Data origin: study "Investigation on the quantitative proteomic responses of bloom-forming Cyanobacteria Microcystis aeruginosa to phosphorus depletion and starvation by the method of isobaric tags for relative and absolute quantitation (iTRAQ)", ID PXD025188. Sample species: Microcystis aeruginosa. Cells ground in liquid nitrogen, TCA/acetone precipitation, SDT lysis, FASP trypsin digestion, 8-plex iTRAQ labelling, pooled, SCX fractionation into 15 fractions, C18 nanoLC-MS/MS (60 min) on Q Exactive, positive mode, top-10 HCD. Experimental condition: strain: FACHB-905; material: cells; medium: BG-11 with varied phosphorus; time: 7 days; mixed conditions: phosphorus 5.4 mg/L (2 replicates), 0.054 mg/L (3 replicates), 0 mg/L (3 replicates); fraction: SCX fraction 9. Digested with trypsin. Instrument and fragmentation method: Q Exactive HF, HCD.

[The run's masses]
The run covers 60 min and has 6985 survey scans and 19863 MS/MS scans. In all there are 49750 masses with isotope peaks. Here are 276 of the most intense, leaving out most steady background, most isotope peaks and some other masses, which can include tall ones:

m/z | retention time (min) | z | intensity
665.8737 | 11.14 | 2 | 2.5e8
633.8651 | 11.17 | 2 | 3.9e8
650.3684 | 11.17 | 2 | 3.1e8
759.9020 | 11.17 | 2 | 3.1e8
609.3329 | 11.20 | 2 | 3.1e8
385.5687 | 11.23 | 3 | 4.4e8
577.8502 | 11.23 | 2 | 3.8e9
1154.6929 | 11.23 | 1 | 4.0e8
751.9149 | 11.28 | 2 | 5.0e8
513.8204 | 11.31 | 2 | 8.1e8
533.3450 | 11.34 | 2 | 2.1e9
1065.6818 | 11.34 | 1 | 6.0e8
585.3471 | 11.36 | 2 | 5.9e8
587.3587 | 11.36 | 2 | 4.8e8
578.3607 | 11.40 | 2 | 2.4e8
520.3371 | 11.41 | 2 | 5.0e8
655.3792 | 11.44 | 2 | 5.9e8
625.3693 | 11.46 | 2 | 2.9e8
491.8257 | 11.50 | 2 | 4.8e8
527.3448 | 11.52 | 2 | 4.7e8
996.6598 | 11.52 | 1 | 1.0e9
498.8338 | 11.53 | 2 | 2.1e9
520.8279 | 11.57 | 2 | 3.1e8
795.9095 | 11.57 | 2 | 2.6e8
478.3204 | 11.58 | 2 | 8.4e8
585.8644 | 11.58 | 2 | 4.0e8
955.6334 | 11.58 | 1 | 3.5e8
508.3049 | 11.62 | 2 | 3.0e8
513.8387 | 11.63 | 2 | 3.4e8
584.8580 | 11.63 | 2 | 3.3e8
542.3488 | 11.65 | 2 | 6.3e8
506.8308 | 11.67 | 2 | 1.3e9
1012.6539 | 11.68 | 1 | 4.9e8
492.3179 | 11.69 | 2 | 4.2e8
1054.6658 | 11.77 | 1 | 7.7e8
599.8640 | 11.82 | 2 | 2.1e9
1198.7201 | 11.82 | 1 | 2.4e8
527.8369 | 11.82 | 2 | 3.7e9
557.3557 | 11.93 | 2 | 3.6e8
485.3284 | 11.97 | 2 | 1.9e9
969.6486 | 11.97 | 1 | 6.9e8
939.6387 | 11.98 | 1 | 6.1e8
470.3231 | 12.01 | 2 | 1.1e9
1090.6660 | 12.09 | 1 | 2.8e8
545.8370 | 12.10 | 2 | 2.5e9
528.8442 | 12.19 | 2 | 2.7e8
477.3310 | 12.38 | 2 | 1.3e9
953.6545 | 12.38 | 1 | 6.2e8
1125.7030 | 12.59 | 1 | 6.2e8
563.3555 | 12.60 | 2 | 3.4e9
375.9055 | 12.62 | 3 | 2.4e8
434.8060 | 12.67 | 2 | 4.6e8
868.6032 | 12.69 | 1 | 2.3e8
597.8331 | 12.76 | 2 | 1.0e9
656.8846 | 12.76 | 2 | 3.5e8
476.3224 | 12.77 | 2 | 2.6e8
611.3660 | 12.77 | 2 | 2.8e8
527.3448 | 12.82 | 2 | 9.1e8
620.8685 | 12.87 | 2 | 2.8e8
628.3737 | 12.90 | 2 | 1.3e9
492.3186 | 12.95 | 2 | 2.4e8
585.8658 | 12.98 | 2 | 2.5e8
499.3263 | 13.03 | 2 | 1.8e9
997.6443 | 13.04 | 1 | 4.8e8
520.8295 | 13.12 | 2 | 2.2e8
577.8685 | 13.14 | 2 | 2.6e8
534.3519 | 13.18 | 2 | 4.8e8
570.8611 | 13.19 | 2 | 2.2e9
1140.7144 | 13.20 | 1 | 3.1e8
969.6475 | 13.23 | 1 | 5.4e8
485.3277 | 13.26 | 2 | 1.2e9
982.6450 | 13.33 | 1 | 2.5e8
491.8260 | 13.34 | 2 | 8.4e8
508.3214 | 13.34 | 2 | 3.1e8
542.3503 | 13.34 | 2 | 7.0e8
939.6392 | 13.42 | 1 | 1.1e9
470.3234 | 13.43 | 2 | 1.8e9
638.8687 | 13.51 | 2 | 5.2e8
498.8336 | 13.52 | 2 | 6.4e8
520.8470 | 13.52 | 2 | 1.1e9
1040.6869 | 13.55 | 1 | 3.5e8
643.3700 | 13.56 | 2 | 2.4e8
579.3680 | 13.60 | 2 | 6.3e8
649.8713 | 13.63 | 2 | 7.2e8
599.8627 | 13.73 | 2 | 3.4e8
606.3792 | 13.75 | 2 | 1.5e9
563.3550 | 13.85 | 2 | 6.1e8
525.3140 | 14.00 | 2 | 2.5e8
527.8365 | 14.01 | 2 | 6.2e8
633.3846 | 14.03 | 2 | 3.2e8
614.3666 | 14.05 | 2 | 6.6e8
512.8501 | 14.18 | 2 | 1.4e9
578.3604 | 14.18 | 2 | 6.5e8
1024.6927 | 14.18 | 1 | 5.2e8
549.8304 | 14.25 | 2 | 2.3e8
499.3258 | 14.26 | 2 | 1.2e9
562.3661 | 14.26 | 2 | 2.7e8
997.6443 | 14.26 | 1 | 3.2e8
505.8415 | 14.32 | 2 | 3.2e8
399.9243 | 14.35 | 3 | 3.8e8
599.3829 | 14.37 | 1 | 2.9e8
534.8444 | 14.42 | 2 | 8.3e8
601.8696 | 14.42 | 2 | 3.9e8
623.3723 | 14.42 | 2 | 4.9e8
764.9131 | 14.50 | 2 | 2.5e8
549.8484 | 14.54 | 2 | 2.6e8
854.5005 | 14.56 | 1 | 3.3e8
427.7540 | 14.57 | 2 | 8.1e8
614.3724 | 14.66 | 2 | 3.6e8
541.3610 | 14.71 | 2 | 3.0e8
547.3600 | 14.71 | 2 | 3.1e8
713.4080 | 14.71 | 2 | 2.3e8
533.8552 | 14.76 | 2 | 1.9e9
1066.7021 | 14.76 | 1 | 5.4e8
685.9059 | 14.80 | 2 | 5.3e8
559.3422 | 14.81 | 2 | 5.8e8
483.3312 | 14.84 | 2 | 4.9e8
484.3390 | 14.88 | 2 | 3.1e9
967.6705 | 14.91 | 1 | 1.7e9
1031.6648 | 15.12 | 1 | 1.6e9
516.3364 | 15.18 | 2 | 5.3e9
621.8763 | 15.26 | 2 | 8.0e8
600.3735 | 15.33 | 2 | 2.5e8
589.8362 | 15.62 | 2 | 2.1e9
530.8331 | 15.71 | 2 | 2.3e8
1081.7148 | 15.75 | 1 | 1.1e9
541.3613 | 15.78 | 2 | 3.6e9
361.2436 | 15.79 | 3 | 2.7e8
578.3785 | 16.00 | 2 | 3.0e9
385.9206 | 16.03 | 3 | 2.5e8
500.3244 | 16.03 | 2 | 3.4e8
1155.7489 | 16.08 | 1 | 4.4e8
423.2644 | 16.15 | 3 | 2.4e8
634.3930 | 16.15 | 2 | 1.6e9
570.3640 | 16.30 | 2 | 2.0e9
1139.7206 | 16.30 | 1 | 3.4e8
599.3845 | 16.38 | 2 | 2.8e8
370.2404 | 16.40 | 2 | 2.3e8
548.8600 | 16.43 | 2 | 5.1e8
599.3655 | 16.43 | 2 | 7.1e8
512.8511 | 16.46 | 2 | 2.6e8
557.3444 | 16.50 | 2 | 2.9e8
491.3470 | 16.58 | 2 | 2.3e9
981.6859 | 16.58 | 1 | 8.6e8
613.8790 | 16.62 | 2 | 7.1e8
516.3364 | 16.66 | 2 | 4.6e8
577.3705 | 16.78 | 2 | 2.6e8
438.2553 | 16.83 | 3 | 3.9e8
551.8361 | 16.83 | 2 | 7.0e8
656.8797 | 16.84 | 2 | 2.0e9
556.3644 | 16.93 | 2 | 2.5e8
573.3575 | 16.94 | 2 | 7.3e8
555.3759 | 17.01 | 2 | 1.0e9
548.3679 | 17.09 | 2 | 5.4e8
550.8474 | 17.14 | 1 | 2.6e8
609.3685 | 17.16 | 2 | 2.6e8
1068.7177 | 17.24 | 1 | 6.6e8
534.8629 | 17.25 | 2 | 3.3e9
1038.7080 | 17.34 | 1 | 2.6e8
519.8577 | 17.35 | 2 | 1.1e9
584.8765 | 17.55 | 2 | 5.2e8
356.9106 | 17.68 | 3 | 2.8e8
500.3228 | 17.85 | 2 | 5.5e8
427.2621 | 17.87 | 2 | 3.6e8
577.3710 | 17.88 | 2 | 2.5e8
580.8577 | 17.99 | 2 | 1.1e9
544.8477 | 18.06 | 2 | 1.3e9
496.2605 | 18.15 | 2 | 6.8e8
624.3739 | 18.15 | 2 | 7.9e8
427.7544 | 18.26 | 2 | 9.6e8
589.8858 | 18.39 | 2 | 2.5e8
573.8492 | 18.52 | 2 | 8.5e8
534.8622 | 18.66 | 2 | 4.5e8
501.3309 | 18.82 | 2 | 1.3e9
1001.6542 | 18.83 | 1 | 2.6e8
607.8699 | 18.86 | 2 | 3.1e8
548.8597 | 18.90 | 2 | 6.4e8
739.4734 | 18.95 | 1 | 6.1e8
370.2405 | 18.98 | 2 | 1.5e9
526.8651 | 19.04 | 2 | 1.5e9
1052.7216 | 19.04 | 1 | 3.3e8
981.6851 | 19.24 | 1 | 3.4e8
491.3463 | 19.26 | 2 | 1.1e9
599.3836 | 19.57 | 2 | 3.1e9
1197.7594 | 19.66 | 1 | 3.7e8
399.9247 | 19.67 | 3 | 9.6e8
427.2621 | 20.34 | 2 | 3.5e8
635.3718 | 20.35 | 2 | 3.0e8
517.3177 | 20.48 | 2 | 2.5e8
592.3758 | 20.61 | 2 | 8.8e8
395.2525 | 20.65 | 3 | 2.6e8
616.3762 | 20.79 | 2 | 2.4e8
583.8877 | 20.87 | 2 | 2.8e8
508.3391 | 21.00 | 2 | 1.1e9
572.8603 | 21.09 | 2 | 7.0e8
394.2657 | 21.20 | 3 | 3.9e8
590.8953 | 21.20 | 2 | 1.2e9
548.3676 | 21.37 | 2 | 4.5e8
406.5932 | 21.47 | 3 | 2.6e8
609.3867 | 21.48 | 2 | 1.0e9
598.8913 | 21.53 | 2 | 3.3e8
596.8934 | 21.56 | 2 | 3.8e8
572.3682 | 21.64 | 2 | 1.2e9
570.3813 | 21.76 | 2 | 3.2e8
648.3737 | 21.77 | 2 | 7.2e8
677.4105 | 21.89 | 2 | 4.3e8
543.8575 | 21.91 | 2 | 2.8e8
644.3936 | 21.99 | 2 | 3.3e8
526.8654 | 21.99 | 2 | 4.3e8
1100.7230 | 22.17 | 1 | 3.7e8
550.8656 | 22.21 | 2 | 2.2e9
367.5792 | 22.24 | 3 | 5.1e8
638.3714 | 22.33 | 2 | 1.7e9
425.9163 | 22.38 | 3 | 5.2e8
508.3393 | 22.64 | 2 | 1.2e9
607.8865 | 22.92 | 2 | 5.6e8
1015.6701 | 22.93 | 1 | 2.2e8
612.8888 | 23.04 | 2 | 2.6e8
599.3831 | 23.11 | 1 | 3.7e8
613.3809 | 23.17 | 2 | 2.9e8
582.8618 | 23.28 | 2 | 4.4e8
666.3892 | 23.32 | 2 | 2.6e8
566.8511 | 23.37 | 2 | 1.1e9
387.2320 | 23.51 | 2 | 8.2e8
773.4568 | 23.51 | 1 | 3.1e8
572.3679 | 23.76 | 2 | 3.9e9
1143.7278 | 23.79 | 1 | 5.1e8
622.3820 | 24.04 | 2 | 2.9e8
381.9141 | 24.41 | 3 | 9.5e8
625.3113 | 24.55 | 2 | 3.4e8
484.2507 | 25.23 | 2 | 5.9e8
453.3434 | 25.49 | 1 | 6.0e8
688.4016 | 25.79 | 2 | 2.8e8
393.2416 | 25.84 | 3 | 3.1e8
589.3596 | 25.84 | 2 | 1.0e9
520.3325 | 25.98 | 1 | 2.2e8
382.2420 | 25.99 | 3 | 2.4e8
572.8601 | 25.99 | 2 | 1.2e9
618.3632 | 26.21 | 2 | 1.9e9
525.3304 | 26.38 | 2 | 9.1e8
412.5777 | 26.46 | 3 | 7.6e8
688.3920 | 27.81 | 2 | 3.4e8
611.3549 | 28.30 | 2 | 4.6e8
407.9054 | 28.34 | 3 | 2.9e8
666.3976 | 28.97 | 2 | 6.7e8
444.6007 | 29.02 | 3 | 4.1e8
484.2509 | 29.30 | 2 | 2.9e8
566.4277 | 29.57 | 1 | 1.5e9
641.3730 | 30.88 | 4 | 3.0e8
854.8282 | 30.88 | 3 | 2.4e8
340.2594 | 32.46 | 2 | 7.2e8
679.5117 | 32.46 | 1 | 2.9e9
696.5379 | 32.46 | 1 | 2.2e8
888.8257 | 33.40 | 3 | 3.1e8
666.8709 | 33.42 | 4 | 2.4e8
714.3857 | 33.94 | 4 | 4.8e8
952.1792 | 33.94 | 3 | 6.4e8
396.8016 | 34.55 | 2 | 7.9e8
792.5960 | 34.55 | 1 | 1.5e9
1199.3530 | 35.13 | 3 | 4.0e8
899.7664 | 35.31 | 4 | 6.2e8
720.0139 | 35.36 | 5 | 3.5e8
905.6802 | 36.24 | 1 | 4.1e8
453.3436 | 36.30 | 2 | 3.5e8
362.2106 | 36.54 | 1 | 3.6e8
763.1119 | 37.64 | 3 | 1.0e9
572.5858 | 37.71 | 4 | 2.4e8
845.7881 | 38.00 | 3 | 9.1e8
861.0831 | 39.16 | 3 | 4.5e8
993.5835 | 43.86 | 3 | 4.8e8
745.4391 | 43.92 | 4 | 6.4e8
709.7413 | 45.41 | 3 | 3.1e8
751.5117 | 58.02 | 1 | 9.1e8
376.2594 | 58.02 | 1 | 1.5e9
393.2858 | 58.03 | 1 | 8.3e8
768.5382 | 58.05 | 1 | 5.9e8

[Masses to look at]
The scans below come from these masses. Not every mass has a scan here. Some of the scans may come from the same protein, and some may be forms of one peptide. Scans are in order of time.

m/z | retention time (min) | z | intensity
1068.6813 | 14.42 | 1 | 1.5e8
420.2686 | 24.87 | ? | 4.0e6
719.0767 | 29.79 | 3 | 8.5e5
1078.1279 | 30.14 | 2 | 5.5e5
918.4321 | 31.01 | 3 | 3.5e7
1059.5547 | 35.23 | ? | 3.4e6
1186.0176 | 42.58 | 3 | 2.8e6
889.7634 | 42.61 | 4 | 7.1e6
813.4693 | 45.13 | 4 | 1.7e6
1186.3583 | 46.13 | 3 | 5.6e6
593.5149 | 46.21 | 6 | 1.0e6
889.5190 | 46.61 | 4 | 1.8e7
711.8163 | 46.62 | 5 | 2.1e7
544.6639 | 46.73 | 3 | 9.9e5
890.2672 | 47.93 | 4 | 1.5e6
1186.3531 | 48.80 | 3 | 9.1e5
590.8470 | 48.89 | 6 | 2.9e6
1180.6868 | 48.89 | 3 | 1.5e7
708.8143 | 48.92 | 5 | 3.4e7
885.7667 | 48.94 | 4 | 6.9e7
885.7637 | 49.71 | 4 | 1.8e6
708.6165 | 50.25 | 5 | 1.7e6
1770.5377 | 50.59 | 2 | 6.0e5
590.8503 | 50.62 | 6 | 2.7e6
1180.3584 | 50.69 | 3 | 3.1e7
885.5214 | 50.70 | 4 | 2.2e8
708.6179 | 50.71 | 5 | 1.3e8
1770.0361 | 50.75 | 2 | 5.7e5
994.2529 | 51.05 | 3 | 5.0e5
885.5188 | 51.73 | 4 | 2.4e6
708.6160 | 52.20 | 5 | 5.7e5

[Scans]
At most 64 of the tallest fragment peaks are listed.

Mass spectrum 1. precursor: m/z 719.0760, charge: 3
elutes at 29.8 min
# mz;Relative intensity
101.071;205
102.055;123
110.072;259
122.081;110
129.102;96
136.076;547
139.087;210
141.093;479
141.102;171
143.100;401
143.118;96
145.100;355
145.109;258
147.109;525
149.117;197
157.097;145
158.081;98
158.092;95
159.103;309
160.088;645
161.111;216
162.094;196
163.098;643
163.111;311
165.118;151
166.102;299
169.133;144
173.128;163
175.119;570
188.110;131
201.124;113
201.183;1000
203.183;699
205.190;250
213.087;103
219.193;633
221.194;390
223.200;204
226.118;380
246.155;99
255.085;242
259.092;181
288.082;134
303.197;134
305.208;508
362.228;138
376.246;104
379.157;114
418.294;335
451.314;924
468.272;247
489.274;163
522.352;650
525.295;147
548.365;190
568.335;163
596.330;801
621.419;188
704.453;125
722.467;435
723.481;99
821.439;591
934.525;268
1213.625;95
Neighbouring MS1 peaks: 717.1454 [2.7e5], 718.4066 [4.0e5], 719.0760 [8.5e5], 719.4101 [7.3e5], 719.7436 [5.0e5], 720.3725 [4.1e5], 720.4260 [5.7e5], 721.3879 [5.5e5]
Peptide: [iTRAQ8plex]-YGAPQIVN[Deamidated]DGITVAK[iTRAQ8plex]
P(correct): 80%
Other contenders: [iTRAQ8plex]-YGAPQIVNDGITVAK[iTRAQ8plex] at M+1 - 5%
Source protein: Chaperonin GroEL (groEL2, B0JMZ9)
Fragment assignments, taking the likeliest candidate: 101.071: immonium Q; 136.076: immonium Y; 226.118: int. GAP; 288.082: int. N[Deamidated]DG; 305.208: intact tag; 451.314: y1; 468.272: b1; 522.352: y2; 525.295: b2; 568.335: a3; 596.330: b3; 621.419: y3; 704.453: y4-H2O; 722.467: y4; 821.439: b5; 934.525: b6

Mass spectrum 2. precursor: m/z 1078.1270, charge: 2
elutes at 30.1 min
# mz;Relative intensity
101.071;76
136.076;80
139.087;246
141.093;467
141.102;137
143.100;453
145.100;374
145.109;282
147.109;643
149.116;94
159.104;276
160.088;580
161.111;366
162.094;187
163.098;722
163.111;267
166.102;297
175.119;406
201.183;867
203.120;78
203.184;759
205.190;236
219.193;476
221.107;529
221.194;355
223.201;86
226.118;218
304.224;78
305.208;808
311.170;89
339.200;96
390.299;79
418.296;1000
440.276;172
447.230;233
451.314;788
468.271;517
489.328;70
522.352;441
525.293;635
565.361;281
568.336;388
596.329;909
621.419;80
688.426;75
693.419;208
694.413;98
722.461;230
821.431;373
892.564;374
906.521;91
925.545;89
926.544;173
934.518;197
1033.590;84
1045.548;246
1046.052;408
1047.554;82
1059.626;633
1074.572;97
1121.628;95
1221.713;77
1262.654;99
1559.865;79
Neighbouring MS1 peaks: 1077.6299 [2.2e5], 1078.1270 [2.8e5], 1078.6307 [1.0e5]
Peptide: [iTRAQ8plex]-YGAPQIVNDGITVAK[iTRAQ8plex] at M+1
P(correct): 99%
Source protein: Chaperonin GroEL (groEL2, B0JMZ9)
Fragment assignments: 101.071: immonium Q; 136.076: immonium Y; 226.118: int. GAP; 305.208: intact tag; 339.200: int. PQI; 440.276: a1; 451.314: y1; 468.271: b1; 522.352: y2; 525.293: b2; 568.336: a3; 596.329: b3; 621.419: y3; 722.461: y4; 821.431: b5; 892.564: y6; 906.521: a6; 934.518: b6; 1033.590: b7; 1121.628: y8; 1262.654: b9

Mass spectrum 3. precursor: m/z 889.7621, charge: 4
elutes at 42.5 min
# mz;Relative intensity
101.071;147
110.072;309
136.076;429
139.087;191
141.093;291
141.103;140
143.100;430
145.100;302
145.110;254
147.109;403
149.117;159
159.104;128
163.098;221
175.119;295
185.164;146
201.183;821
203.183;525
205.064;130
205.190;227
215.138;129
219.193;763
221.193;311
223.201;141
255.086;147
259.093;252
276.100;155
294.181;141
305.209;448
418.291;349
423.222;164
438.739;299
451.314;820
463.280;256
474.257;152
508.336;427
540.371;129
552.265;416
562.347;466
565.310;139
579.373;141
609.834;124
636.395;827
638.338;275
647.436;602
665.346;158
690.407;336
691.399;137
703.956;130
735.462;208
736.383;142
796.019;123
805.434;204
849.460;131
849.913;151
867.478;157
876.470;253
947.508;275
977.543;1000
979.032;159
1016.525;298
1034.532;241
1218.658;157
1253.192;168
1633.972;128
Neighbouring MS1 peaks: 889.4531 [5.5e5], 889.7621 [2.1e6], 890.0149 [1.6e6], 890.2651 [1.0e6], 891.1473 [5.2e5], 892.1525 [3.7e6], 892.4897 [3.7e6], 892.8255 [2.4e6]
Peptide: [iTRAQ8plex]-SAVQN[Deamidated]AASIAGM[Oxidation]VLTTEALVVEK[iTRAQ8plex]PVK[iTRAQ8plex]
P(correct): 85%
Other contenders: [iTRAQ8plex]-SAVQ[Deamidated]NAASIAGM[Oxidation]VLTTEALVVEK[iTRAQ8plex]PVK[iTRAQ8plex] - 15%
Source protein: Chaperonin GroEL (groEL2, B0JMZ9)
Fragment assignments, taking the likeliest candidate: 101.071: immonium Q; 276.100: int. AGM[Oxidation]; 305.209: intact tag; 451.314: y1; 463.280: b2; 540.371: y4++; 562.347: b3; 647.436: y3; 690.407: b4; 703.956: y7++; 796.019: y9++; 805.434: b5; 876.470: b6; 947.508: b7; 1016.525: b8-H2O; 1034.532: b8; 1218.658: b10

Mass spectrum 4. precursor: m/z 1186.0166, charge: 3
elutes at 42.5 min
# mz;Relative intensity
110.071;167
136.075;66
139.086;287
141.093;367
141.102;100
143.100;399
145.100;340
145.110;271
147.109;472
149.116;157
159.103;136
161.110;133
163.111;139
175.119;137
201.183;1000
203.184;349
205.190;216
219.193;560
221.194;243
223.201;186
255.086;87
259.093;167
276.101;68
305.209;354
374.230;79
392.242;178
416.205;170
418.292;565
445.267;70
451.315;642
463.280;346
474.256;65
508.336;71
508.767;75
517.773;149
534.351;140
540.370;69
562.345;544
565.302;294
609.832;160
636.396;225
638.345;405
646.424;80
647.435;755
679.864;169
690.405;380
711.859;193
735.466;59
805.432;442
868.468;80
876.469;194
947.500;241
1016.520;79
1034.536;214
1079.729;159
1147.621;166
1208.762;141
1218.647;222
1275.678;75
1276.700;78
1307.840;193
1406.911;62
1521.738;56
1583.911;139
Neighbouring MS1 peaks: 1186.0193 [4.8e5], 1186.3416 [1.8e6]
Same neutral mass as scan 3, at another charge and at about the same time. The peaks in common include that scan's b5, b6, b7, b8, b10, y1, y3 and y4++.
Peptide: [iTRAQ8plex]-SAVQN[Deamidated]AASIAGM[Oxidation]VLTTEALVVEK[iTRAQ8plex]PVK[iTRAQ8plex]
P(correct): 99%
Source protein: Chaperonin GroEL (groEL2, B0JMZ9)
Fragment assignments: 276.101: int. AGM[Oxidation]; 305.209: intact tag; 392.242: b1; 445.267: b2-H2O; 451.315: y1; 463.280: b2; 534.351: a3; 540.370: y4++; 562.345: b3; 647.435: y3; 690.405: b4; 805.432: b5; 876.469: b6; 947.500: b7; 1016.520: b8-H2O; 1034.536: b8; 1079.729: y4; 1147.621: b9; 1208.762: y5; 1218.647: b10; 1275.678: b11; 1307.840: y6; 1406.911: y7

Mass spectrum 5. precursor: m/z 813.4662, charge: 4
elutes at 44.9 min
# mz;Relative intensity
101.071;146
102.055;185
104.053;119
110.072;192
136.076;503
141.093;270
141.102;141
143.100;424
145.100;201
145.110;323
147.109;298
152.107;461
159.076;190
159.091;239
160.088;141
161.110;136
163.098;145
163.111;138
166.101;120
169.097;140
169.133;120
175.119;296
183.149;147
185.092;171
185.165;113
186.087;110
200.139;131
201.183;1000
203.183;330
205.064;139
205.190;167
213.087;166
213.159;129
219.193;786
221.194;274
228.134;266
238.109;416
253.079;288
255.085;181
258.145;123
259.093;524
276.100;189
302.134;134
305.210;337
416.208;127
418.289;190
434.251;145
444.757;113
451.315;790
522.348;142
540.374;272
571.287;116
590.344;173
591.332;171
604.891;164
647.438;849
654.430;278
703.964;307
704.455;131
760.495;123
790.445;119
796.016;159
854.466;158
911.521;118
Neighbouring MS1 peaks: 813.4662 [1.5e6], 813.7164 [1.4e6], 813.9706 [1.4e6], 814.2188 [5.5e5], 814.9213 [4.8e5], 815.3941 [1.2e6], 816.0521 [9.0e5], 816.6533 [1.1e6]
Relative to scan 3, the neutral mass is about 305.18 Da lighter. Recurring here: that scan's y1, y3, y4++, y7++ and y9++. Moved by the same mass: scan 3's b6 to 571.287.
Peptide: SAVQNAASIAGM[Oxidation]VLTTEALVVEK[iTRAQ8plex]PVK[iTRAQ8plex]
P(correct): 90%
Source protein: Chaperonin GroEL (groEL2, B0JMZ9)
Fragment assignments: 101.071: immonium Q; 102.055: immonium E; 104.053: immonium M; 159.076: b2; 258.145: b3; 276.100: int. AGM[Oxidation]; 302.134: int. TEA; 305.210: intact tag; 451.315: y1; 540.374: y4++; 571.287: b6; 604.891: y5++; 647.438: y3; 654.430: y6++; 703.964: y7++; 760.495: y8++; 796.016: y9++

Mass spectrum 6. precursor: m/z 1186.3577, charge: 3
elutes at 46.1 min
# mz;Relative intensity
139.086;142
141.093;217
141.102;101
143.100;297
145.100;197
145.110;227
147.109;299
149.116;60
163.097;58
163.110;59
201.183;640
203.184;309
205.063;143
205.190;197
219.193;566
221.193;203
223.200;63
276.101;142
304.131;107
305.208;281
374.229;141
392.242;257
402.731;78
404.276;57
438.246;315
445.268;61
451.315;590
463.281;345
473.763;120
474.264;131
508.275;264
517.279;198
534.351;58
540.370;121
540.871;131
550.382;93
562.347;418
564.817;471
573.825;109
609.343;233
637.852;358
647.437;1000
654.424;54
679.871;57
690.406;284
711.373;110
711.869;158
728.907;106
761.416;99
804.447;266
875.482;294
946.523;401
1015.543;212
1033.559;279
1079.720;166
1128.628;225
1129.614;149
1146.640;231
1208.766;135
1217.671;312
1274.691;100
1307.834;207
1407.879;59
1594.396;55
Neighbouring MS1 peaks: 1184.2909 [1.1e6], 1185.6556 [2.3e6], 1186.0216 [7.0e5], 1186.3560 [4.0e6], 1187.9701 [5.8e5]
Peptide: [iTRAQ8plex]-SAVQNAASIAGM[Oxidation]VLTTEALVVEK[iTRAQ8plex]PVK[iTRAQ8plex] at M+2
P(correct): 99%
Source protein: Chaperonin GroEL (groEL2, B0JMZ9)
Fragment assignments: 205.063: int. GM[Oxidation]; 276.101: int. AGM[Oxidation]; 304.131: int. GM[Oxidation]V; 305.208: intact tag; 392.242: b1; 445.268: b2-H2O; 451.315: y1; 463.281: b2; 534.351: a3; 540.370: y4++; 540.871: y4++ isotope; 550.382: y2; 562.347: b3; 647.437: y3; 654.424: y6++; 690.406: b4; 804.447: b5; 875.482: b6; 946.523: b7; 1015.543: b8-H2O; 1033.559: b8; 1128.628: b9-H2O; 1129.614: b9-NH3; 1146.640: b9; 1208.766: y5; 1217.671: b10; 1274.691: b11; 1307.834: y6

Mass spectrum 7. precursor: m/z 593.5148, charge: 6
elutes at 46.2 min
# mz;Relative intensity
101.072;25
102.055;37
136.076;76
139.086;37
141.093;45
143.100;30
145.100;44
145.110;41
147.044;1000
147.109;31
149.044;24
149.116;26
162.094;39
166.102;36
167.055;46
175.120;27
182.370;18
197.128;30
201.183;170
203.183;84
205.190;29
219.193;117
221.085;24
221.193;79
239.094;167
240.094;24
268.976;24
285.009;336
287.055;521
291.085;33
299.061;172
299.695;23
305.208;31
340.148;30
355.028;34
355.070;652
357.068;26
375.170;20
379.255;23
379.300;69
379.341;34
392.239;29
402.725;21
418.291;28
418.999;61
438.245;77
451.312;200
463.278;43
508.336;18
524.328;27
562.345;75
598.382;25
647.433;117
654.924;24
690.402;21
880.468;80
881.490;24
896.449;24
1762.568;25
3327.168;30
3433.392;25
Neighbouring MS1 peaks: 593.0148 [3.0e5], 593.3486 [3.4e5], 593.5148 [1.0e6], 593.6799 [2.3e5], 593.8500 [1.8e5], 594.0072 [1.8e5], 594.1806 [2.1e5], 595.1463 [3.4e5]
Peptide: [iTRAQ8plex]-SAVQNAASIAGM[Oxidation]VLTTEALVVEK[iTRAQ8plex]PVK[iTRAQ8plex] at M+1
P(correct): 60%
Source protein: Chaperonin GroEL (groEL2, B0JMZ9), if the peptide is right
Fragment assignments: 101.072: immonium Q; 102.055: immonium E; 305.208: intact tag; 392.239: b1; 451.312: y1; 463.278: b2; 562.345: b3; 647.433: y3; 690.402: b4

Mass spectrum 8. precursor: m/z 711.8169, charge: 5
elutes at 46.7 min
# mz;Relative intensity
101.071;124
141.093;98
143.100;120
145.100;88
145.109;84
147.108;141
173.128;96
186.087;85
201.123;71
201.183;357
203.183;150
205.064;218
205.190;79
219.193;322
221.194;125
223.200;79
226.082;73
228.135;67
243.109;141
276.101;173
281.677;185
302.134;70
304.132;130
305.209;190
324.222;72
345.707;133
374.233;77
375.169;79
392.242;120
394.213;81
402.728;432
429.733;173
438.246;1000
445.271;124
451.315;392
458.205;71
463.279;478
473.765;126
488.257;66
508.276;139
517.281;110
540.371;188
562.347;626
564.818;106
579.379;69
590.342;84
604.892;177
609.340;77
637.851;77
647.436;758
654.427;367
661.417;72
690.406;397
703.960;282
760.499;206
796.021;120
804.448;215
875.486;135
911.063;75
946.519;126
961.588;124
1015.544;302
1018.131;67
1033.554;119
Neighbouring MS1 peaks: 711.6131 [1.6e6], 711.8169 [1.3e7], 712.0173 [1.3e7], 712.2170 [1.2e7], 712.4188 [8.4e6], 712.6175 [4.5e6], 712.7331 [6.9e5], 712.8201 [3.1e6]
Compared with scan 5, this peptide measures about 304.21 Da heavier. Recurring here: scan 5's y1, y3, y4++, y5++, y6++, y7++, y8++ and y9++. Shifted by that mass: that scan's b2 to 463.279, b3 to 562.347, b6 to 875.486.
Peptide: [iTRAQ8plex]-SAVQNAASIAGM[Oxidation]VLTTEALVVEK[iTRAQ8plex]PVK[iTRAQ8plex]
P(correct): 99%
Source protein: Chaperonin GroEL (groEL2, B0JMZ9)
Fragment assignments: 101.071: immonium Q; 173.128: int. SI-CO; 186.087: int. NA; 201.123: int. SI; 205.064: int. GM[Oxidation]; 228.135: int. VQ; 243.109: int. QN; 276.101: int. AGM[Oxidation]; 302.134: int. TEA; 304.132: int. GM[Oxidation]V; 305.209: intact tag; 324.222: y3++; 375.169: int. AGM[Oxidation]V; 392.242: b1; 445.271: b2-H2O; 451.315: y1; 463.279: b2; 540.371: y4++; 562.347: b3; 604.892: y5++; 647.436: y3; 654.427: y6++; 661.417: int. VEK[iTRAQ8plex]; 690.406: b4; 703.960: y7++; 760.499: y8++; 796.021: y9++; 804.448: b5; 875.486: b6; 911.063: y11++; 946.519: b7; 961.588: y12++; 1015.544: b8-H2O; 1018.131: y13++; 1033.554: b8

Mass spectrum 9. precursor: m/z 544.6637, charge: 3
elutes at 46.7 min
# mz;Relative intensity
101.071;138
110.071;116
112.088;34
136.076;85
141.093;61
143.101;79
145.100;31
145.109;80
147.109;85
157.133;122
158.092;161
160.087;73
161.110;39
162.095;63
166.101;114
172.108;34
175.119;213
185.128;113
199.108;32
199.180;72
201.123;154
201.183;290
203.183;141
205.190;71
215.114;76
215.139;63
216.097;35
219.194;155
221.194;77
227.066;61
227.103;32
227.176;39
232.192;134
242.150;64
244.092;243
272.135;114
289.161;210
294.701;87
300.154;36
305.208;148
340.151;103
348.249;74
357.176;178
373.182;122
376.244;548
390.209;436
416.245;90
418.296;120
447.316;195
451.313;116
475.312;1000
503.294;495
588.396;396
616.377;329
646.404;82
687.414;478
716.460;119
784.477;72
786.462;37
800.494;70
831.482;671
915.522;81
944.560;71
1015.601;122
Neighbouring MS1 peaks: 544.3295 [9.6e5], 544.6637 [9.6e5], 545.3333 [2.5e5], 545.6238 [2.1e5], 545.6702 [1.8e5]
Peptide: [iTRAQ8plex]-AVLQDIAILTGGR at M+1
P(correct): 99%
Source protein: Chaperonin GroEL (groEL2, B0JMZ9)
Fragment assignments: 101.071: immonium Q; 112.088: immonium R-NH3; 157.133: int. IA-CO; 158.092: y1-NH3; 175.119: y1; 185.128: int. IA; 199.180: int. IL-CO; 215.114: y2-NH3; 215.139: int. LT; 216.097: int. TGG; 227.176: int. IL; 242.150: int. LQ; 244.092: int. QD; 272.135: y3-NH3; 289.161: y3; 300.154: int. DIA; 348.249: a1; 357.176: int. LQD; 373.182: y4-NH3; 376.244: b1; 390.209: y4; 447.316: a2; 475.312: b2; 503.294: y5; 588.396: b3; 616.377: y6; 687.414: y7; 716.460: b4; 800.494: y8; 831.482: b5; 915.522: y9; 944.560: b6; 1015.601: b7

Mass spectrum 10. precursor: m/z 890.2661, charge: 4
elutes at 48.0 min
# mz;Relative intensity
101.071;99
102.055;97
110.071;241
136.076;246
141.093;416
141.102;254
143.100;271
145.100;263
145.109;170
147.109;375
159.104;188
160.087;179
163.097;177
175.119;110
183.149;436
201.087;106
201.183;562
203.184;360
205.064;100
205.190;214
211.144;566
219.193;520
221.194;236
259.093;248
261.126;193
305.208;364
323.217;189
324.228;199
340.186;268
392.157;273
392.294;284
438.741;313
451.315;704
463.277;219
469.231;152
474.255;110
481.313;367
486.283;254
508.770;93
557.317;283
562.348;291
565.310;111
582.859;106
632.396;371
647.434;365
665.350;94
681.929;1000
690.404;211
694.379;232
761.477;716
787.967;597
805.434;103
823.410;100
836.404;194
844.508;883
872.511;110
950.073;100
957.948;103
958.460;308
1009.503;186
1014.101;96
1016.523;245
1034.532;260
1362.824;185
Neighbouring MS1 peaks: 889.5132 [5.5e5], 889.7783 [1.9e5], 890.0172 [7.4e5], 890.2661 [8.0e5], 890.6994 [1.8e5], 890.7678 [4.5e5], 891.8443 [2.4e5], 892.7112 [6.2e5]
Peptide: [iTRAQ8plex]-SAVQN[Deamidated]AASIAGM[Oxidation]VLTTEALVVEK[iTRAQ8plex]PVK[iTRAQ8plex] at M+2
P(correct): 65%
Source protein: Chaperonin GroEL (groEL2, B0JMZ9), if the peptide is right
Fragment assignments: 101.071: immonium Q; 102.055: immonium E; 305.208: intact tag; 451.315: y1; 463.277: b2; 562.348: b3; 647.434: y3; 690.404: b4; 805.434: b5; 1016.523: b8-H2O; 1034.532: b8

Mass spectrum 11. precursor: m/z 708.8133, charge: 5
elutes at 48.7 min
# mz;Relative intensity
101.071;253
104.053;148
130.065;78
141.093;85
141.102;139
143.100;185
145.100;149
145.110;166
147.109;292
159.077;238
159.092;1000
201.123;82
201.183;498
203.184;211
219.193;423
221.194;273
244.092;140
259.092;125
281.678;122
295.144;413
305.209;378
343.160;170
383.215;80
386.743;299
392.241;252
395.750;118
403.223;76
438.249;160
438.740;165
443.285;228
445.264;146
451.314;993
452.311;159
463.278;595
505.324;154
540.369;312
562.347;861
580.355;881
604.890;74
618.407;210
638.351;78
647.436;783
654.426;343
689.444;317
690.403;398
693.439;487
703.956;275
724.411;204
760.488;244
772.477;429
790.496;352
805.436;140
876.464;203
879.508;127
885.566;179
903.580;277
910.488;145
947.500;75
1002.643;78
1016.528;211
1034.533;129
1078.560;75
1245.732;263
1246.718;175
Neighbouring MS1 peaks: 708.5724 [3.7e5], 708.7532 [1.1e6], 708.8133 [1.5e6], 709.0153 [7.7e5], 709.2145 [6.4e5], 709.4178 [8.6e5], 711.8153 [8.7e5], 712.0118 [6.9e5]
Compared with scan 3, this peptide measures about 15.99 Da lighter. The peaks in common include that scan's b5, b6, b7, b8, y1, y3, y4++ and y7++.
Peptide: [iTRAQ8plex]-SAVQN[Deamidated]AASIAGMVLTTEALVVEK[iTRAQ8plex]PVK[iTRAQ8plex]
P(correct): 98%
Source protein: Chaperonin GroEL (groEL2, B0JMZ9)
Fragment assignments: 101.071: immonium Q; 104.053: immonium M; 305.209: intact tag; 343.160: int. VQN[Deamidated]; 392.241: b1; 445.264: b2-H2O; 451.314: y1; 463.278: b2; 540.369: y4++; 562.347: b3; 604.890: y5++; 647.436: y3; 654.426: y6++; 690.403: b4; 703.956: y7++; 805.436: b5; 876.464: b6; 947.500: b7; 1016.528: b8-H2O; 1034.533: b8

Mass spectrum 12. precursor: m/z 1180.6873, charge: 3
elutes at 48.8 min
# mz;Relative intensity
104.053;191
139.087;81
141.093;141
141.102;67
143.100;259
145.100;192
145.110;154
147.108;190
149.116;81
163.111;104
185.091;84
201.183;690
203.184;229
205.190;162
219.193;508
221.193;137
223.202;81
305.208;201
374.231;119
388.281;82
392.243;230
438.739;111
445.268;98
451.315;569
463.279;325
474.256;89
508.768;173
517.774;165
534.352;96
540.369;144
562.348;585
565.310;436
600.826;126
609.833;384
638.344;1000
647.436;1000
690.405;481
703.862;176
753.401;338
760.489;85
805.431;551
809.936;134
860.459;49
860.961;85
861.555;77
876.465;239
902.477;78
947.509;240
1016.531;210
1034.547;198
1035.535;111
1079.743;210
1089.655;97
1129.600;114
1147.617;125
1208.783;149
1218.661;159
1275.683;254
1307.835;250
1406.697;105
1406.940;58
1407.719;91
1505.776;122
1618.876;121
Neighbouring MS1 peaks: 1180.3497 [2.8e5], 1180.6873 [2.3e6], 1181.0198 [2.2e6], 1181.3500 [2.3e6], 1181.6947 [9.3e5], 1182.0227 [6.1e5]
The same neutral mass as scan 11, at another charge and at about the same time. Recurring here: scan 11's b4, b5, b6, b7, b8, y1, y3 and y4++.
Peptide: [iTRAQ8plex]-SAVQN[Deamidated]AASIAGMVLTTEALVVEK[iTRAQ8plex]PVK[iTRAQ8plex]
P(correct): 98%
Source protein: Chaperonin GroEL (groEL2, B0JMZ9)
Fragment assignments: 104.053: immonium M; 305.208: intact tag; 392.243: b1; 445.268: b2-H2O; 451.315: y1; 463.279: b2; 534.352: a3; 540.369: y4++; 562.348: b3; 647.436: y3; 690.405: b4; 760.489: y8++; 805.431: b5; 876.465: b6; 947.509: b7; 1016.531: b8-H2O; 1034.547: b8; 1079.743: y4; 1129.600: b9-H2O; 1147.617: b9; 1208.783: y5; 1218.661: b10; 1275.683: b11; 1307.835: y6; 1406.697: b12; 1406.940: y7; 1505.776: b13; 1618.876: b14

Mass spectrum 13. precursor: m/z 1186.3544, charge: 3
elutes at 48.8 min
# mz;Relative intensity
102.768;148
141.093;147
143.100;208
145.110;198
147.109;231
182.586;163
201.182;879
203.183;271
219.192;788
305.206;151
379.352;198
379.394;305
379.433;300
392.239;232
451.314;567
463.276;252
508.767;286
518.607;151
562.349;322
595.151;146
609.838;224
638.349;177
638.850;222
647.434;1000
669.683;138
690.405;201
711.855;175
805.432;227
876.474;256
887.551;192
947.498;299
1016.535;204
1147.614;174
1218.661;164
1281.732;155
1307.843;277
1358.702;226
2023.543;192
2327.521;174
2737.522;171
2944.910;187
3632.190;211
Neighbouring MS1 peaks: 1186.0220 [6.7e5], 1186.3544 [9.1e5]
Peptide: [iTRAQ8plex]-SAVQN[Deamidated]AASIAGM[Oxidation]VLTTEALVVEK[iTRAQ8plex]PVK[iTRAQ8plex] at M+1
P(correct): 90%
Source protein: Chaperonin GroEL (groEL2, B0JMZ9)
Fragment assignments: 392.239: b1; 451.314: y1; 463.276: b2; 562.349: b3; 647.434: y3; 690.405: b4; 805.432: b5; 876.474: b6; 947.498: b7; 1016.535: b8-H2O; 1147.614: b9; 1218.661: b10; 1307.843: y6

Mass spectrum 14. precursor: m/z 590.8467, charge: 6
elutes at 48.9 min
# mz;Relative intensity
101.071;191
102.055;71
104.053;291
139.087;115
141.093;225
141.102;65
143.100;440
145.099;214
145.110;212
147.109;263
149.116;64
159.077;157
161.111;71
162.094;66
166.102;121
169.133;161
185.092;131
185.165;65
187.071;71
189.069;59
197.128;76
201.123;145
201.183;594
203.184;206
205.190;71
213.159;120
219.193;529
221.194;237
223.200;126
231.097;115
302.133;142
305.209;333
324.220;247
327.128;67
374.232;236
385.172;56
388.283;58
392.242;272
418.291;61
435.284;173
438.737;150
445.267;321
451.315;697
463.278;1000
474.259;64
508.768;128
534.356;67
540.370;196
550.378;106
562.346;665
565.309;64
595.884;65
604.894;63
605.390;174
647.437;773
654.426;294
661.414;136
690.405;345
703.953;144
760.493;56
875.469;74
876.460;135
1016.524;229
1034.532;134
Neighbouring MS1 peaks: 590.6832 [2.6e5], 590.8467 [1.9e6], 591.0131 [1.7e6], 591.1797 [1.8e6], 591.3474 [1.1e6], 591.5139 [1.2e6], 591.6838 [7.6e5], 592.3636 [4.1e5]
The same neutral mass as scan 12, in a different charge state and at about the same time. The peaks in common include scan 12's b3, b4, b6, b8, y1, y3, y4++ and y8++.
Peptide: [iTRAQ8plex]-SAVQN[Deamidated]AASIAGMVLTTEALVVEK[iTRAQ8plex]PVK[iTRAQ8plex]
P(correct): 95%
Source protein: Chaperonin GroEL (groEL2, B0JMZ9)
Fragment assignments: 101.071: immonium Q; 102.055: immonium E; 104.053: immonium M; 159.077: int. AS; 169.133: int. PV-CO; 185.165: int. VL-CO; 187.071: int. N[Deamidated]A; 189.069: int. GM; 197.128: int. PV; 201.123: int. SI; 213.159: int. VL; 231.097: int. TE; 302.133: int. TEA; 305.209: intact tag; 324.220: y3++; 392.242: b1; 435.284: a2; 445.267: b2-H2O; 451.315: y1; 463.278: b2; 534.356: a3; 540.370: y4++; 550.378: y2; 562.346: b3; 595.884: y5-H2O++; 604.894: y5++; 647.437: y3; 654.426: y6++; 661.414: int. VEK[iTRAQ8plex]; 690.405: b4; 703.953: y7++; 760.493: y8++; 876.460: b6; 1016.524: b8-H2O; 1034.532: b8

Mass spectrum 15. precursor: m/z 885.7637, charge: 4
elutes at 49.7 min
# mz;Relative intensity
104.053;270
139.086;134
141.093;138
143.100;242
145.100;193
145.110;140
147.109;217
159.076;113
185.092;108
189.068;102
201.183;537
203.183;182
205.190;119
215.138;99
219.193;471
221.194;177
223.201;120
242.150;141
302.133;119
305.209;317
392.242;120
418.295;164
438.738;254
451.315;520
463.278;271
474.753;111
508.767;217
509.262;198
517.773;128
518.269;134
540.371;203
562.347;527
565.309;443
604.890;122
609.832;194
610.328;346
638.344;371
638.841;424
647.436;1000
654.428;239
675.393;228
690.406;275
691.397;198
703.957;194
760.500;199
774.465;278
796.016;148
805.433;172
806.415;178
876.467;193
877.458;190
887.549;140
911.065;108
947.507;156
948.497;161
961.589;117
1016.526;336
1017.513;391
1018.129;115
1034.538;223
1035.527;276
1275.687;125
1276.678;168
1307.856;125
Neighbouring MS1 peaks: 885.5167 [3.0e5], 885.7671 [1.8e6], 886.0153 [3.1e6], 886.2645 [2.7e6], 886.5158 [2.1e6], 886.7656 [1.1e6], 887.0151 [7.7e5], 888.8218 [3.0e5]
The same neutral mass as scan 11, at another charge. Shared peaks include that scan's b7, b8, y1, y3, y4++, y5++, y6++ and y7++.
Peptide: [iTRAQ8plex]-SAVQN[Deamidated]AASIAGMVLTTEALVVEK[iTRAQ8plex]PVK[iTRAQ8plex]
P(correct): 80%
Other contenders: [iTRAQ8plex]-SAVQ[Deamidated]NAASIAGMVLTTEALVVEK[iTRAQ8plex]PVK[iTRAQ8plex] - 20%
Source protein: Chaperonin GroEL (groEL2, B0JMZ9)
Fragment assignments, taking the likeliest candidate: 104.053: immonium M; 159.076: int. AS; 189.068: int. GM; 215.138: int. LT; 242.150: int. IAG; 302.133: int. TEA; 305.209: intact tag; 392.242: b1; 451.315: y1; 463.278: b2; 540.371: y4++; 562.347: b3; 604.890: y5++; 647.436: y3; 654.428: y6++; 690.406: b4; 703.957: y7++; 760.500: y8++; 796.016: y9++; 805.433: b5; 876.467: b6; 911.065: y11++; 947.507: b7; 961.589: y12++; 1016.526: b8-H2O; 1017.513: b8-NH3; 1018.129: y13++; 1034.538: b8; 1275.687: b11; 1307.856: y6

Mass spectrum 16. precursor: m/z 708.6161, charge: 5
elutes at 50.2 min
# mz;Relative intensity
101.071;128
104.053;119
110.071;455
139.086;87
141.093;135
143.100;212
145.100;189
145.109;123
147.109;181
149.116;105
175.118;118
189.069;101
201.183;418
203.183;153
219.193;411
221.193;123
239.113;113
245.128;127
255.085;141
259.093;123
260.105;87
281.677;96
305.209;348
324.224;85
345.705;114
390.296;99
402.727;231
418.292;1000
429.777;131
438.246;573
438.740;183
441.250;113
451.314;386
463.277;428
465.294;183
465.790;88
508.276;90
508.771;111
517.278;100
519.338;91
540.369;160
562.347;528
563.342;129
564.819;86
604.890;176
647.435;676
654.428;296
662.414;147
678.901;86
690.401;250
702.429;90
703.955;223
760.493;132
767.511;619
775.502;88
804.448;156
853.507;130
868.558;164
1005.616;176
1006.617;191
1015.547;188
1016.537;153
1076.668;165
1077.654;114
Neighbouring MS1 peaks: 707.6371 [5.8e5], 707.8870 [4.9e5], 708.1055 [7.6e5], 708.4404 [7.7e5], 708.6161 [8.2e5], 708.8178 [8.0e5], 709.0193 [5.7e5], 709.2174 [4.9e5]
Against scan 11, the neutral mass is about 0.99 Da lighter. The peaks in common include that scan's b3, b4, y1, y3, y4++, y5++, y6++ and y7++. Shifted by that mass: that scan's b5 to 804.448.
Peptide: [iTRAQ8plex]-SAVQNAASIAGMVLTTEALVVEK[iTRAQ8plex]PVK[iTRAQ8plex]
P(correct): 90%
Source protein: Chaperonin GroEL (groEL2, B0JMZ9)
Fragment assignments: 101.071: immonium Q; 104.053: immonium M; 260.105: int. AGM; 305.209: intact tag; 324.224: y3++; 451.314: y1; 463.277: b2; 540.369: y4++; 562.347: b3; 604.890: y5++; 647.435: y3; 654.428: y6++; 690.401: b4; 703.955: y7++; 760.493: y8++; 804.448: b5; 1015.547: b8-H2O; 1016.537: b8-NH3

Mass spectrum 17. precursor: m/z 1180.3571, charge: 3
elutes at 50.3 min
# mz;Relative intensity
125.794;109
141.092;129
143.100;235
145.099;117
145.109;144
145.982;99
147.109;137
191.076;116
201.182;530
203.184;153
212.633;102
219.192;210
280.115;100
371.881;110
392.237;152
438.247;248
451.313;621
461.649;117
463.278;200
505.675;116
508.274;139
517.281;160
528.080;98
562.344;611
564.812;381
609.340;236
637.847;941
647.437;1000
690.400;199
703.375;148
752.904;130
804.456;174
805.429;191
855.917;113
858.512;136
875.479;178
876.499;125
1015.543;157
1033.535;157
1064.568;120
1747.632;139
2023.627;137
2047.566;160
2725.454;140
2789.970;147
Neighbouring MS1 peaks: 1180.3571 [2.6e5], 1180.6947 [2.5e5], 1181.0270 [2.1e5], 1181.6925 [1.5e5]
The same neutral mass as scan 16, in a different charge state and at about the same time. Recurring here: scan 16's b2, b3, b4, y1 and y3.
Peptide: [iTRAQ8plex]-SAVQNAASIAGMVLTTEALVVEK[iTRAQ8plex]PVK[iTRAQ8plex]
P(correct): 90%
Source protein: Chaperonin GroEL (groEL2, B0JMZ9)
Fragment assignments: 392.237: b1; 451.313: y1; 463.278: b2; 562.344: b3; 647.437: y3; 690.400: b4; 875.479: b6; 1015.543: b8-H2O; 1033.535: b8

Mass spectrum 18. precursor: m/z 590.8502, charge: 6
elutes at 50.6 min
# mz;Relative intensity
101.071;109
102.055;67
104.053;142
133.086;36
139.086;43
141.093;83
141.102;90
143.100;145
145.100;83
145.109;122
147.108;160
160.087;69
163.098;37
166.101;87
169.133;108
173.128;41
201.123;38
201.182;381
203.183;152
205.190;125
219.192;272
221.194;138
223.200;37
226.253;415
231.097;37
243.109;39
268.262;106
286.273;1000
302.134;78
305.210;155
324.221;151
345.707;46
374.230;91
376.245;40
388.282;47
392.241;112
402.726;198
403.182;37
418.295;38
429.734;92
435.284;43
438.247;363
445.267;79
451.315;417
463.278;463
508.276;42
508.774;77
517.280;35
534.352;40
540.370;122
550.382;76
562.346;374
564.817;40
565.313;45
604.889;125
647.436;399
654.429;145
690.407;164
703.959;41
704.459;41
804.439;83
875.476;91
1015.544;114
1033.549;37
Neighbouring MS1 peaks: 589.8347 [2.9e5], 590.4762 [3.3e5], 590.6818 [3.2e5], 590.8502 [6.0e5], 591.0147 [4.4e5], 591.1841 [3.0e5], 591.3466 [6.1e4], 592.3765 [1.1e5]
Peptide: [iTRAQ8plex]-SAVQNAASIAGMVLTTEALVVEK[iTRAQ8plex]PVK[iTRAQ8plex] at M+1
P(correct): 99%
Source protein: Chaperonin GroEL (groEL2, B0JMZ9)
Fragment assignments: 101.071: immonium Q; 102.055: immonium E; 104.053: immonium M; 302.134: int. TEA; 305.210: intact tag; 324.221: y3++; 392.241: b1; 403.182: int. TTEA; 435.284: a2; 445.267: b2-H2O; 451.315: y1; 463.278: b2; 534.352: a3; 540.370: y4++; 550.382: y2; 562.346: b3; 604.889: y5++; 647.436: y3; 654.429: y6++; 690.407: b4; 703.959: y7++; 704.459: y7++ isotope; 804.439: b5; 875.476: b6; 1015.544: b8-H2O; 1033.549: b8

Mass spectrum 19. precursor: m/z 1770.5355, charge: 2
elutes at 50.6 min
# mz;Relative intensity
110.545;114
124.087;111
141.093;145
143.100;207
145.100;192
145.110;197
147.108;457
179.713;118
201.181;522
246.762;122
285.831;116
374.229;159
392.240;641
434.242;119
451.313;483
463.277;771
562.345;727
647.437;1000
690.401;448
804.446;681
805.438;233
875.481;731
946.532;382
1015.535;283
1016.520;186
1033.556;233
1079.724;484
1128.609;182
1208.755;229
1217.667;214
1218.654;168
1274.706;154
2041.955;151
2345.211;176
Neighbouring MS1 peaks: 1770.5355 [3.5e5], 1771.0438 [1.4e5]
Peptide: [iTRAQ8plex]-SAVQNAASIAGMVLTTEALVVEK[iTRAQ8plex]PVK[iTRAQ8plex] at M+1
P(correct): 99%
Source protein: Chaperonin GroEL (groEL2, B0JMZ9)
Fragment assignments: 392.240: b1; 451.313: y1; 463.277: b2; 562.345: b3; 647.437: y3; 690.401: b4; 804.446: b5; 875.481: b6; 946.532: b7; 1015.535: b8-H2O; 1016.520: b8-NH3; 1033.556: b8; 1079.724: y4; 1128.609: b9-H2O; 1208.755: y5; 1217.667: b10; 1274.706: b11

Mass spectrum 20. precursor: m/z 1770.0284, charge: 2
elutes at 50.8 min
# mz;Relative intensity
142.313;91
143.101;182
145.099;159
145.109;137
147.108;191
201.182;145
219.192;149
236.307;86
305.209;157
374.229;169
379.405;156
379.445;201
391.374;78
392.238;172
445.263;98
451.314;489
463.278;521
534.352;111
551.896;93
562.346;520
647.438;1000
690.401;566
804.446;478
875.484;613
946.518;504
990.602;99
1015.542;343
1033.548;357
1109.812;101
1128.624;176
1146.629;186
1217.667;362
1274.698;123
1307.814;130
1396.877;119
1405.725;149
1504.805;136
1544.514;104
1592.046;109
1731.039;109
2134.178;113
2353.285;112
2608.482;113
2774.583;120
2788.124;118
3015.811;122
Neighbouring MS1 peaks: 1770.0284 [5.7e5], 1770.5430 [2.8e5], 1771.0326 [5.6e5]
Same neutral mass as scan 16, in a different charge state. Recurring here: scan 16's b2, b3, b4, b5, y1 and y3.
Peptide: [iTRAQ8plex]-SAVQNAASIAGMVLTTEALVVEK[iTRAQ8plex]PVK[iTRAQ8plex]
P(correct): 99%
Source protein: Chaperonin GroEL (groEL2, B0JMZ9)
Fragment assignments: 305.209: intact tag; 392.238: b1; 445.263: b2-H2O; 451.314: y1; 463.278: b2; 534.352: a3; 562.346: b3; 647.438: y3; 690.401: b4; 804.446: b5; 875.484: b6; 946.518: b7; 1015.542: b8-H2O; 1033.548: b8; 1128.624: b9-H2O; 1146.629: b9; 1217.667: b10; 1274.698: b11; 1405.725: b12; 1504.805: b13

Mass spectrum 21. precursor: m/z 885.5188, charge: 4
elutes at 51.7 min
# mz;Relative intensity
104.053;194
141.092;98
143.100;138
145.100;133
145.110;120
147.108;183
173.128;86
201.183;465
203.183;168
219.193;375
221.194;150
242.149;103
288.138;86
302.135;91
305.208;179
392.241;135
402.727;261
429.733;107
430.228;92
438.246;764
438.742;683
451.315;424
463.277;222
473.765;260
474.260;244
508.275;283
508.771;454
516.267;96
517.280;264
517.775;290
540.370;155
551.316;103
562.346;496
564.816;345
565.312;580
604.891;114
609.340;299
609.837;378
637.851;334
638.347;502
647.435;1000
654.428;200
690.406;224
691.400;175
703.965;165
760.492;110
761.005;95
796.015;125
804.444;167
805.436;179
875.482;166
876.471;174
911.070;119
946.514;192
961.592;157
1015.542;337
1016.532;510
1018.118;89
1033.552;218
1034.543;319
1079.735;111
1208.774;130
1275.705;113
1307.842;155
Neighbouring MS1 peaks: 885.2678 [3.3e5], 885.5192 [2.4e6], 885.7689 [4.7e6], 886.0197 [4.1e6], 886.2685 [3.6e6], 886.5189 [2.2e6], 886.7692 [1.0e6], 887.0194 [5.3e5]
Same neutral mass as scan 16, in a different charge state, but 2 min later. Shared peaks include that scan's b5, y1, y3, y4++, y5++, y6++, y7++ and y8++.
Peptide: [iTRAQ8plex]-SAVQNAASIAGMVLTTEALVVEK[iTRAQ8plex]PVK[iTRAQ8plex]
P(correct): 99%
Source protein: Chaperonin GroEL (groEL2, B0JMZ9)
Fragment assignments: 104.053: immonium M; 242.149: int. IAG; 288.138: int. GMV; 302.135: int. TEA; 305.208: intact tag; 392.241: b1; 451.315: y1; 463.277: b2; 540.370: y4++; 562.346: b3; 604.891: y5++; 647.435: y3; 654.428: y6++; 690.406: b4; 703.965: y7++; 760.492: y8++; 796.015: y9++; 804.444: b5; 875.482: b6; 911.070: y11++; 946.514: b7; 961.592: y12++; 1015.542: b8-H2O; 1016.532: b8-NH3; 1018.118: y13++; 1033.552: b8; 1079.735: y4; 1208.774: y5; 1307.842: y6

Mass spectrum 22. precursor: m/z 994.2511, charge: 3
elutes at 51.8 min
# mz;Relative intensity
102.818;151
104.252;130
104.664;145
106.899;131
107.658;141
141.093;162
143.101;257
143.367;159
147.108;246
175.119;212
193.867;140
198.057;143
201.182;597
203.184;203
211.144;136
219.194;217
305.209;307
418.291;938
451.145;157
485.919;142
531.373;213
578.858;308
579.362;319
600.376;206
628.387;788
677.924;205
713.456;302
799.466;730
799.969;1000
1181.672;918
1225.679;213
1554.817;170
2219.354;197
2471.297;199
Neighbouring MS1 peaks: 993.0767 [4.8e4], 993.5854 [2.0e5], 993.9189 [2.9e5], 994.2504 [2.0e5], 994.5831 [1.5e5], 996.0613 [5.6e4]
Peptide: [iTRAQ8plex]-ILSEPSRQLATTAHNLTRVHK[iTRAQ8plex]
P(correct): 55%
Fragment assignments: 418.291: b1; 531.373: b2; 1225.679: y19++

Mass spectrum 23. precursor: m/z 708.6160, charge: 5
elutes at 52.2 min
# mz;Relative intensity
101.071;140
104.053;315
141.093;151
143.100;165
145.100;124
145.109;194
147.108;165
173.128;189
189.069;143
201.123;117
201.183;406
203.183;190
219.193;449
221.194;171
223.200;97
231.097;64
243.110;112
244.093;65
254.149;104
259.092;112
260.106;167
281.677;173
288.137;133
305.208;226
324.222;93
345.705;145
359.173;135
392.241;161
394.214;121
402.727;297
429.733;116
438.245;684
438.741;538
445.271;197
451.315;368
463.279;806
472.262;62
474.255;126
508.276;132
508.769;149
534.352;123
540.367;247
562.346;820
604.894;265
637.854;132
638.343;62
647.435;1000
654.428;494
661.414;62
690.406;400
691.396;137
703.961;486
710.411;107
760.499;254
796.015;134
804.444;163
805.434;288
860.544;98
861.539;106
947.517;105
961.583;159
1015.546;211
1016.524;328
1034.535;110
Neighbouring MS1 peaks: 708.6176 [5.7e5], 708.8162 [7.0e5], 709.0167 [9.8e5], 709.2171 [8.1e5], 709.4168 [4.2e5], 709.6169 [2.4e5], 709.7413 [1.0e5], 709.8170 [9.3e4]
The same precursor as scan 16, but 2 min later. Shared peaks include scan 16's y1, y3, y3++, y4++, y5++, y6++, y7++ and y8++.
Peptide: [iTRAQ8plex]-SAVQNAASIAGMVLTTEALVVEK[iTRAQ8plex]PVK[iTRAQ8plex]
P(correct): 99%
Source protein: Chaperonin GroEL (groEL2, B0JMZ9)
Fragment assignments: 101.071: immonium Q; 104.053: immonium M; 173.128: int. SI-CO; 189.069: int. GM; 201.123: int. SI; 231.097: int. TE; 260.106: int. AGM; 288.137: int. GMV; 305.208: intact tag; 324.222: y3++; 359.173: int. AGMV; 392.241: b1; 445.271: b2-H2O; 451.315: y1; 463.279: b2; 534.352: a3; 540.367: y4++; 562.346: b3; 604.894: y5++; 647.435: y3; 654.428: y6++; 661.414: int. VEK[iTRAQ8plex]; 690.406: b4; 703.961: y7++; 760.499: y8++; 796.015: y9++; 804.444: b5; 860.544: y10++; 961.583: y12++; 1015.546: b8-H2O; 1016.524: b8-NH3

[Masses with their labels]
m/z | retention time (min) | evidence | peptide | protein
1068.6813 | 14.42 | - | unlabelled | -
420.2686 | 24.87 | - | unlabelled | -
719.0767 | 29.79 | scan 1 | [iTRAQ8plex]-YGAPQIVN[Deamidated]DGITVAK[iTRAQ8plex] (uncertain) | groEL2
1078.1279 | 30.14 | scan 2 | [iTRAQ8plex]-YGAPQIVNDGITVAK[iTRAQ8plex] at M+1 | groEL2
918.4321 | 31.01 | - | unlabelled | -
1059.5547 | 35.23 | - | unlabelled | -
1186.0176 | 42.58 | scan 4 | [iTRAQ8plex]-SAVQN[Deamidated]AASIAGM[Oxidation]VLTTEALVVEK[iTRAQ8plex]PVK[iTRAQ8plex] | groEL2
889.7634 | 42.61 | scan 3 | [iTRAQ8plex]-SAVQN[Deamidated]AASIAGM[Oxidation]VLTTEALVVEK[iTRAQ8plex]PVK[iTRAQ8plex] (site uncertain) | groEL2
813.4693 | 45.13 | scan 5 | SAVQNAASIAGM[Oxidation]VLTTEALVVEK[iTRAQ8plex]PVK[iTRAQ8plex] | groEL2
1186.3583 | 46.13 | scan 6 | [iTRAQ8plex]-SAVQNAASIAGM[Oxidation]VLTTEALVVEK[iTRAQ8plex]PVK[iTRAQ8plex] at M+2 | groEL2
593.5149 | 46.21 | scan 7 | [iTRAQ8plex]-SAVQNAASIAGM[Oxidation]VLTTEALVVEK[iTRAQ8plex]PVK[iTRAQ8plex] at M+1 (uncertain) | groEL2, if the peptide is right
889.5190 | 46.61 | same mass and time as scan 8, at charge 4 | [iTRAQ8plex]-SAVQNAASIAGM[Oxidation]VLTTEALVVEK[iTRAQ8plex]PVK[iTRAQ8plex] | groEL2
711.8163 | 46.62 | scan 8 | [iTRAQ8plex]-SAVQNAASIAGM[Oxidation]VLTTEALVVEK[iTRAQ8plex]PVK[iTRAQ8plex] | groEL2
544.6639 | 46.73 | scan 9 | [iTRAQ8plex]-AVLQDIAILTGGR at M+1 | groEL2
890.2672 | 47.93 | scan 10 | [iTRAQ8plex]-SAVQN[Deamidated]AASIAGM[Oxidation]VLTTEALVVEK[iTRAQ8plex]PVK[iTRAQ8plex] at M+2 (uncertain) | groEL2, if the peptide is right
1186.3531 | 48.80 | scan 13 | [iTRAQ8plex]-SAVQN[Deamidated]AASIAGM[Oxidation]VLTTEALVVEK[iTRAQ8plex]PVK[iTRAQ8plex] at M+1 | groEL2
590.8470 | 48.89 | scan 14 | [iTRAQ8plex]-SAVQN[Deamidated]AASIAGMVLTTEALVVEK[iTRAQ8plex]PVK[iTRAQ8plex] | groEL2
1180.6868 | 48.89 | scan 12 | [iTRAQ8plex]-SAVQN[Deamidated]AASIAGMVLTTEALVVEK[iTRAQ8plex]PVK[iTRAQ8plex] | groEL2
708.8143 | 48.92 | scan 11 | [iTRAQ8plex]-SAVQN[Deamidated]AASIAGMVLTTEALVVEK[iTRAQ8plex]PVK[iTRAQ8plex] | groEL2
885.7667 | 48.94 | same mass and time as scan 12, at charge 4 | [iTRAQ8plex]-SAVQN[Deamidated]AASIAGMVLTTEALVVEK[iTRAQ8plex]PVK[iTRAQ8plex] | groEL2
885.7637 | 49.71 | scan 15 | [iTRAQ8plex]-SAVQN[Deamidated]AASIAGMVLTTEALVVEK[iTRAQ8plex]PVK[iTRAQ8plex] (site uncertain) | groEL2
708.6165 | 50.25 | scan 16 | [iTRAQ8plex]-SAVQNAASIAGMVLTTEALVVEK[iTRAQ8plex]PVK[iTRAQ8plex] | groEL2
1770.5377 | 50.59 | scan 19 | [iTRAQ8plex]-SAVQNAASIAGMVLTTEALVVEK[iTRAQ8plex]PVK[iTRAQ8plex] at M+1 | groEL2
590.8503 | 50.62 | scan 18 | [iTRAQ8plex]-SAVQNAASIAGMVLTTEALVVEK[iTRAQ8plex]PVK[iTRAQ8plex] at M+1 | groEL2
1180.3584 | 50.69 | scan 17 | [iTRAQ8plex]-SAVQNAASIAGMVLTTEALVVEK[iTRAQ8plex]PVK[iTRAQ8plex] | groEL2
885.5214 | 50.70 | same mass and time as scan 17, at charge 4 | [iTRAQ8plex]-SAVQNAASIAGMVLTTEALVVEK[iTRAQ8plex]PVK[iTRAQ8plex] | groEL2
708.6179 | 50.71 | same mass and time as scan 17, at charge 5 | [iTRAQ8plex]-SAVQNAASIAGMVLTTEALVVEK[iTRAQ8plex]PVK[iTRAQ8plex] | groEL2
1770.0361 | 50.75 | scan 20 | [iTRAQ8plex]-SAVQNAASIAGMVLTTEALVVEK[iTRAQ8plex]PVK[iTRAQ8plex] | groEL2
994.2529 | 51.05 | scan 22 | [iTRAQ8plex]-ILSEPSRQLATTAHNLTRVHK[iTRAQ8plex] (uncertain) | -
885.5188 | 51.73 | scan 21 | [iTRAQ8plex]-SAVQNAASIAGMVLTTEALVVEK[iTRAQ8plex]PVK[iTRAQ8plex] | groEL2
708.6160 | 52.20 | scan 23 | [iTRAQ8plex]-SAVQNAASIAGMVLTTEALVVEK[iTRAQ8plex]PVK[iTRAQ8plex] | groEL2

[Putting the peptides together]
- Scans 1, 2, 3, 4, 5, 6, 8, 9, 11, 12, 13, 14, 15, 16, 17, 18, 19, 20, 21 and 23: 3 peptides of Chaperonin GroEL (groEL2, B0JMZ9). These scans cover residues 43-57, 285-297 and 504-529 of its 557 residues. Scans 7 and 10 may belong here too.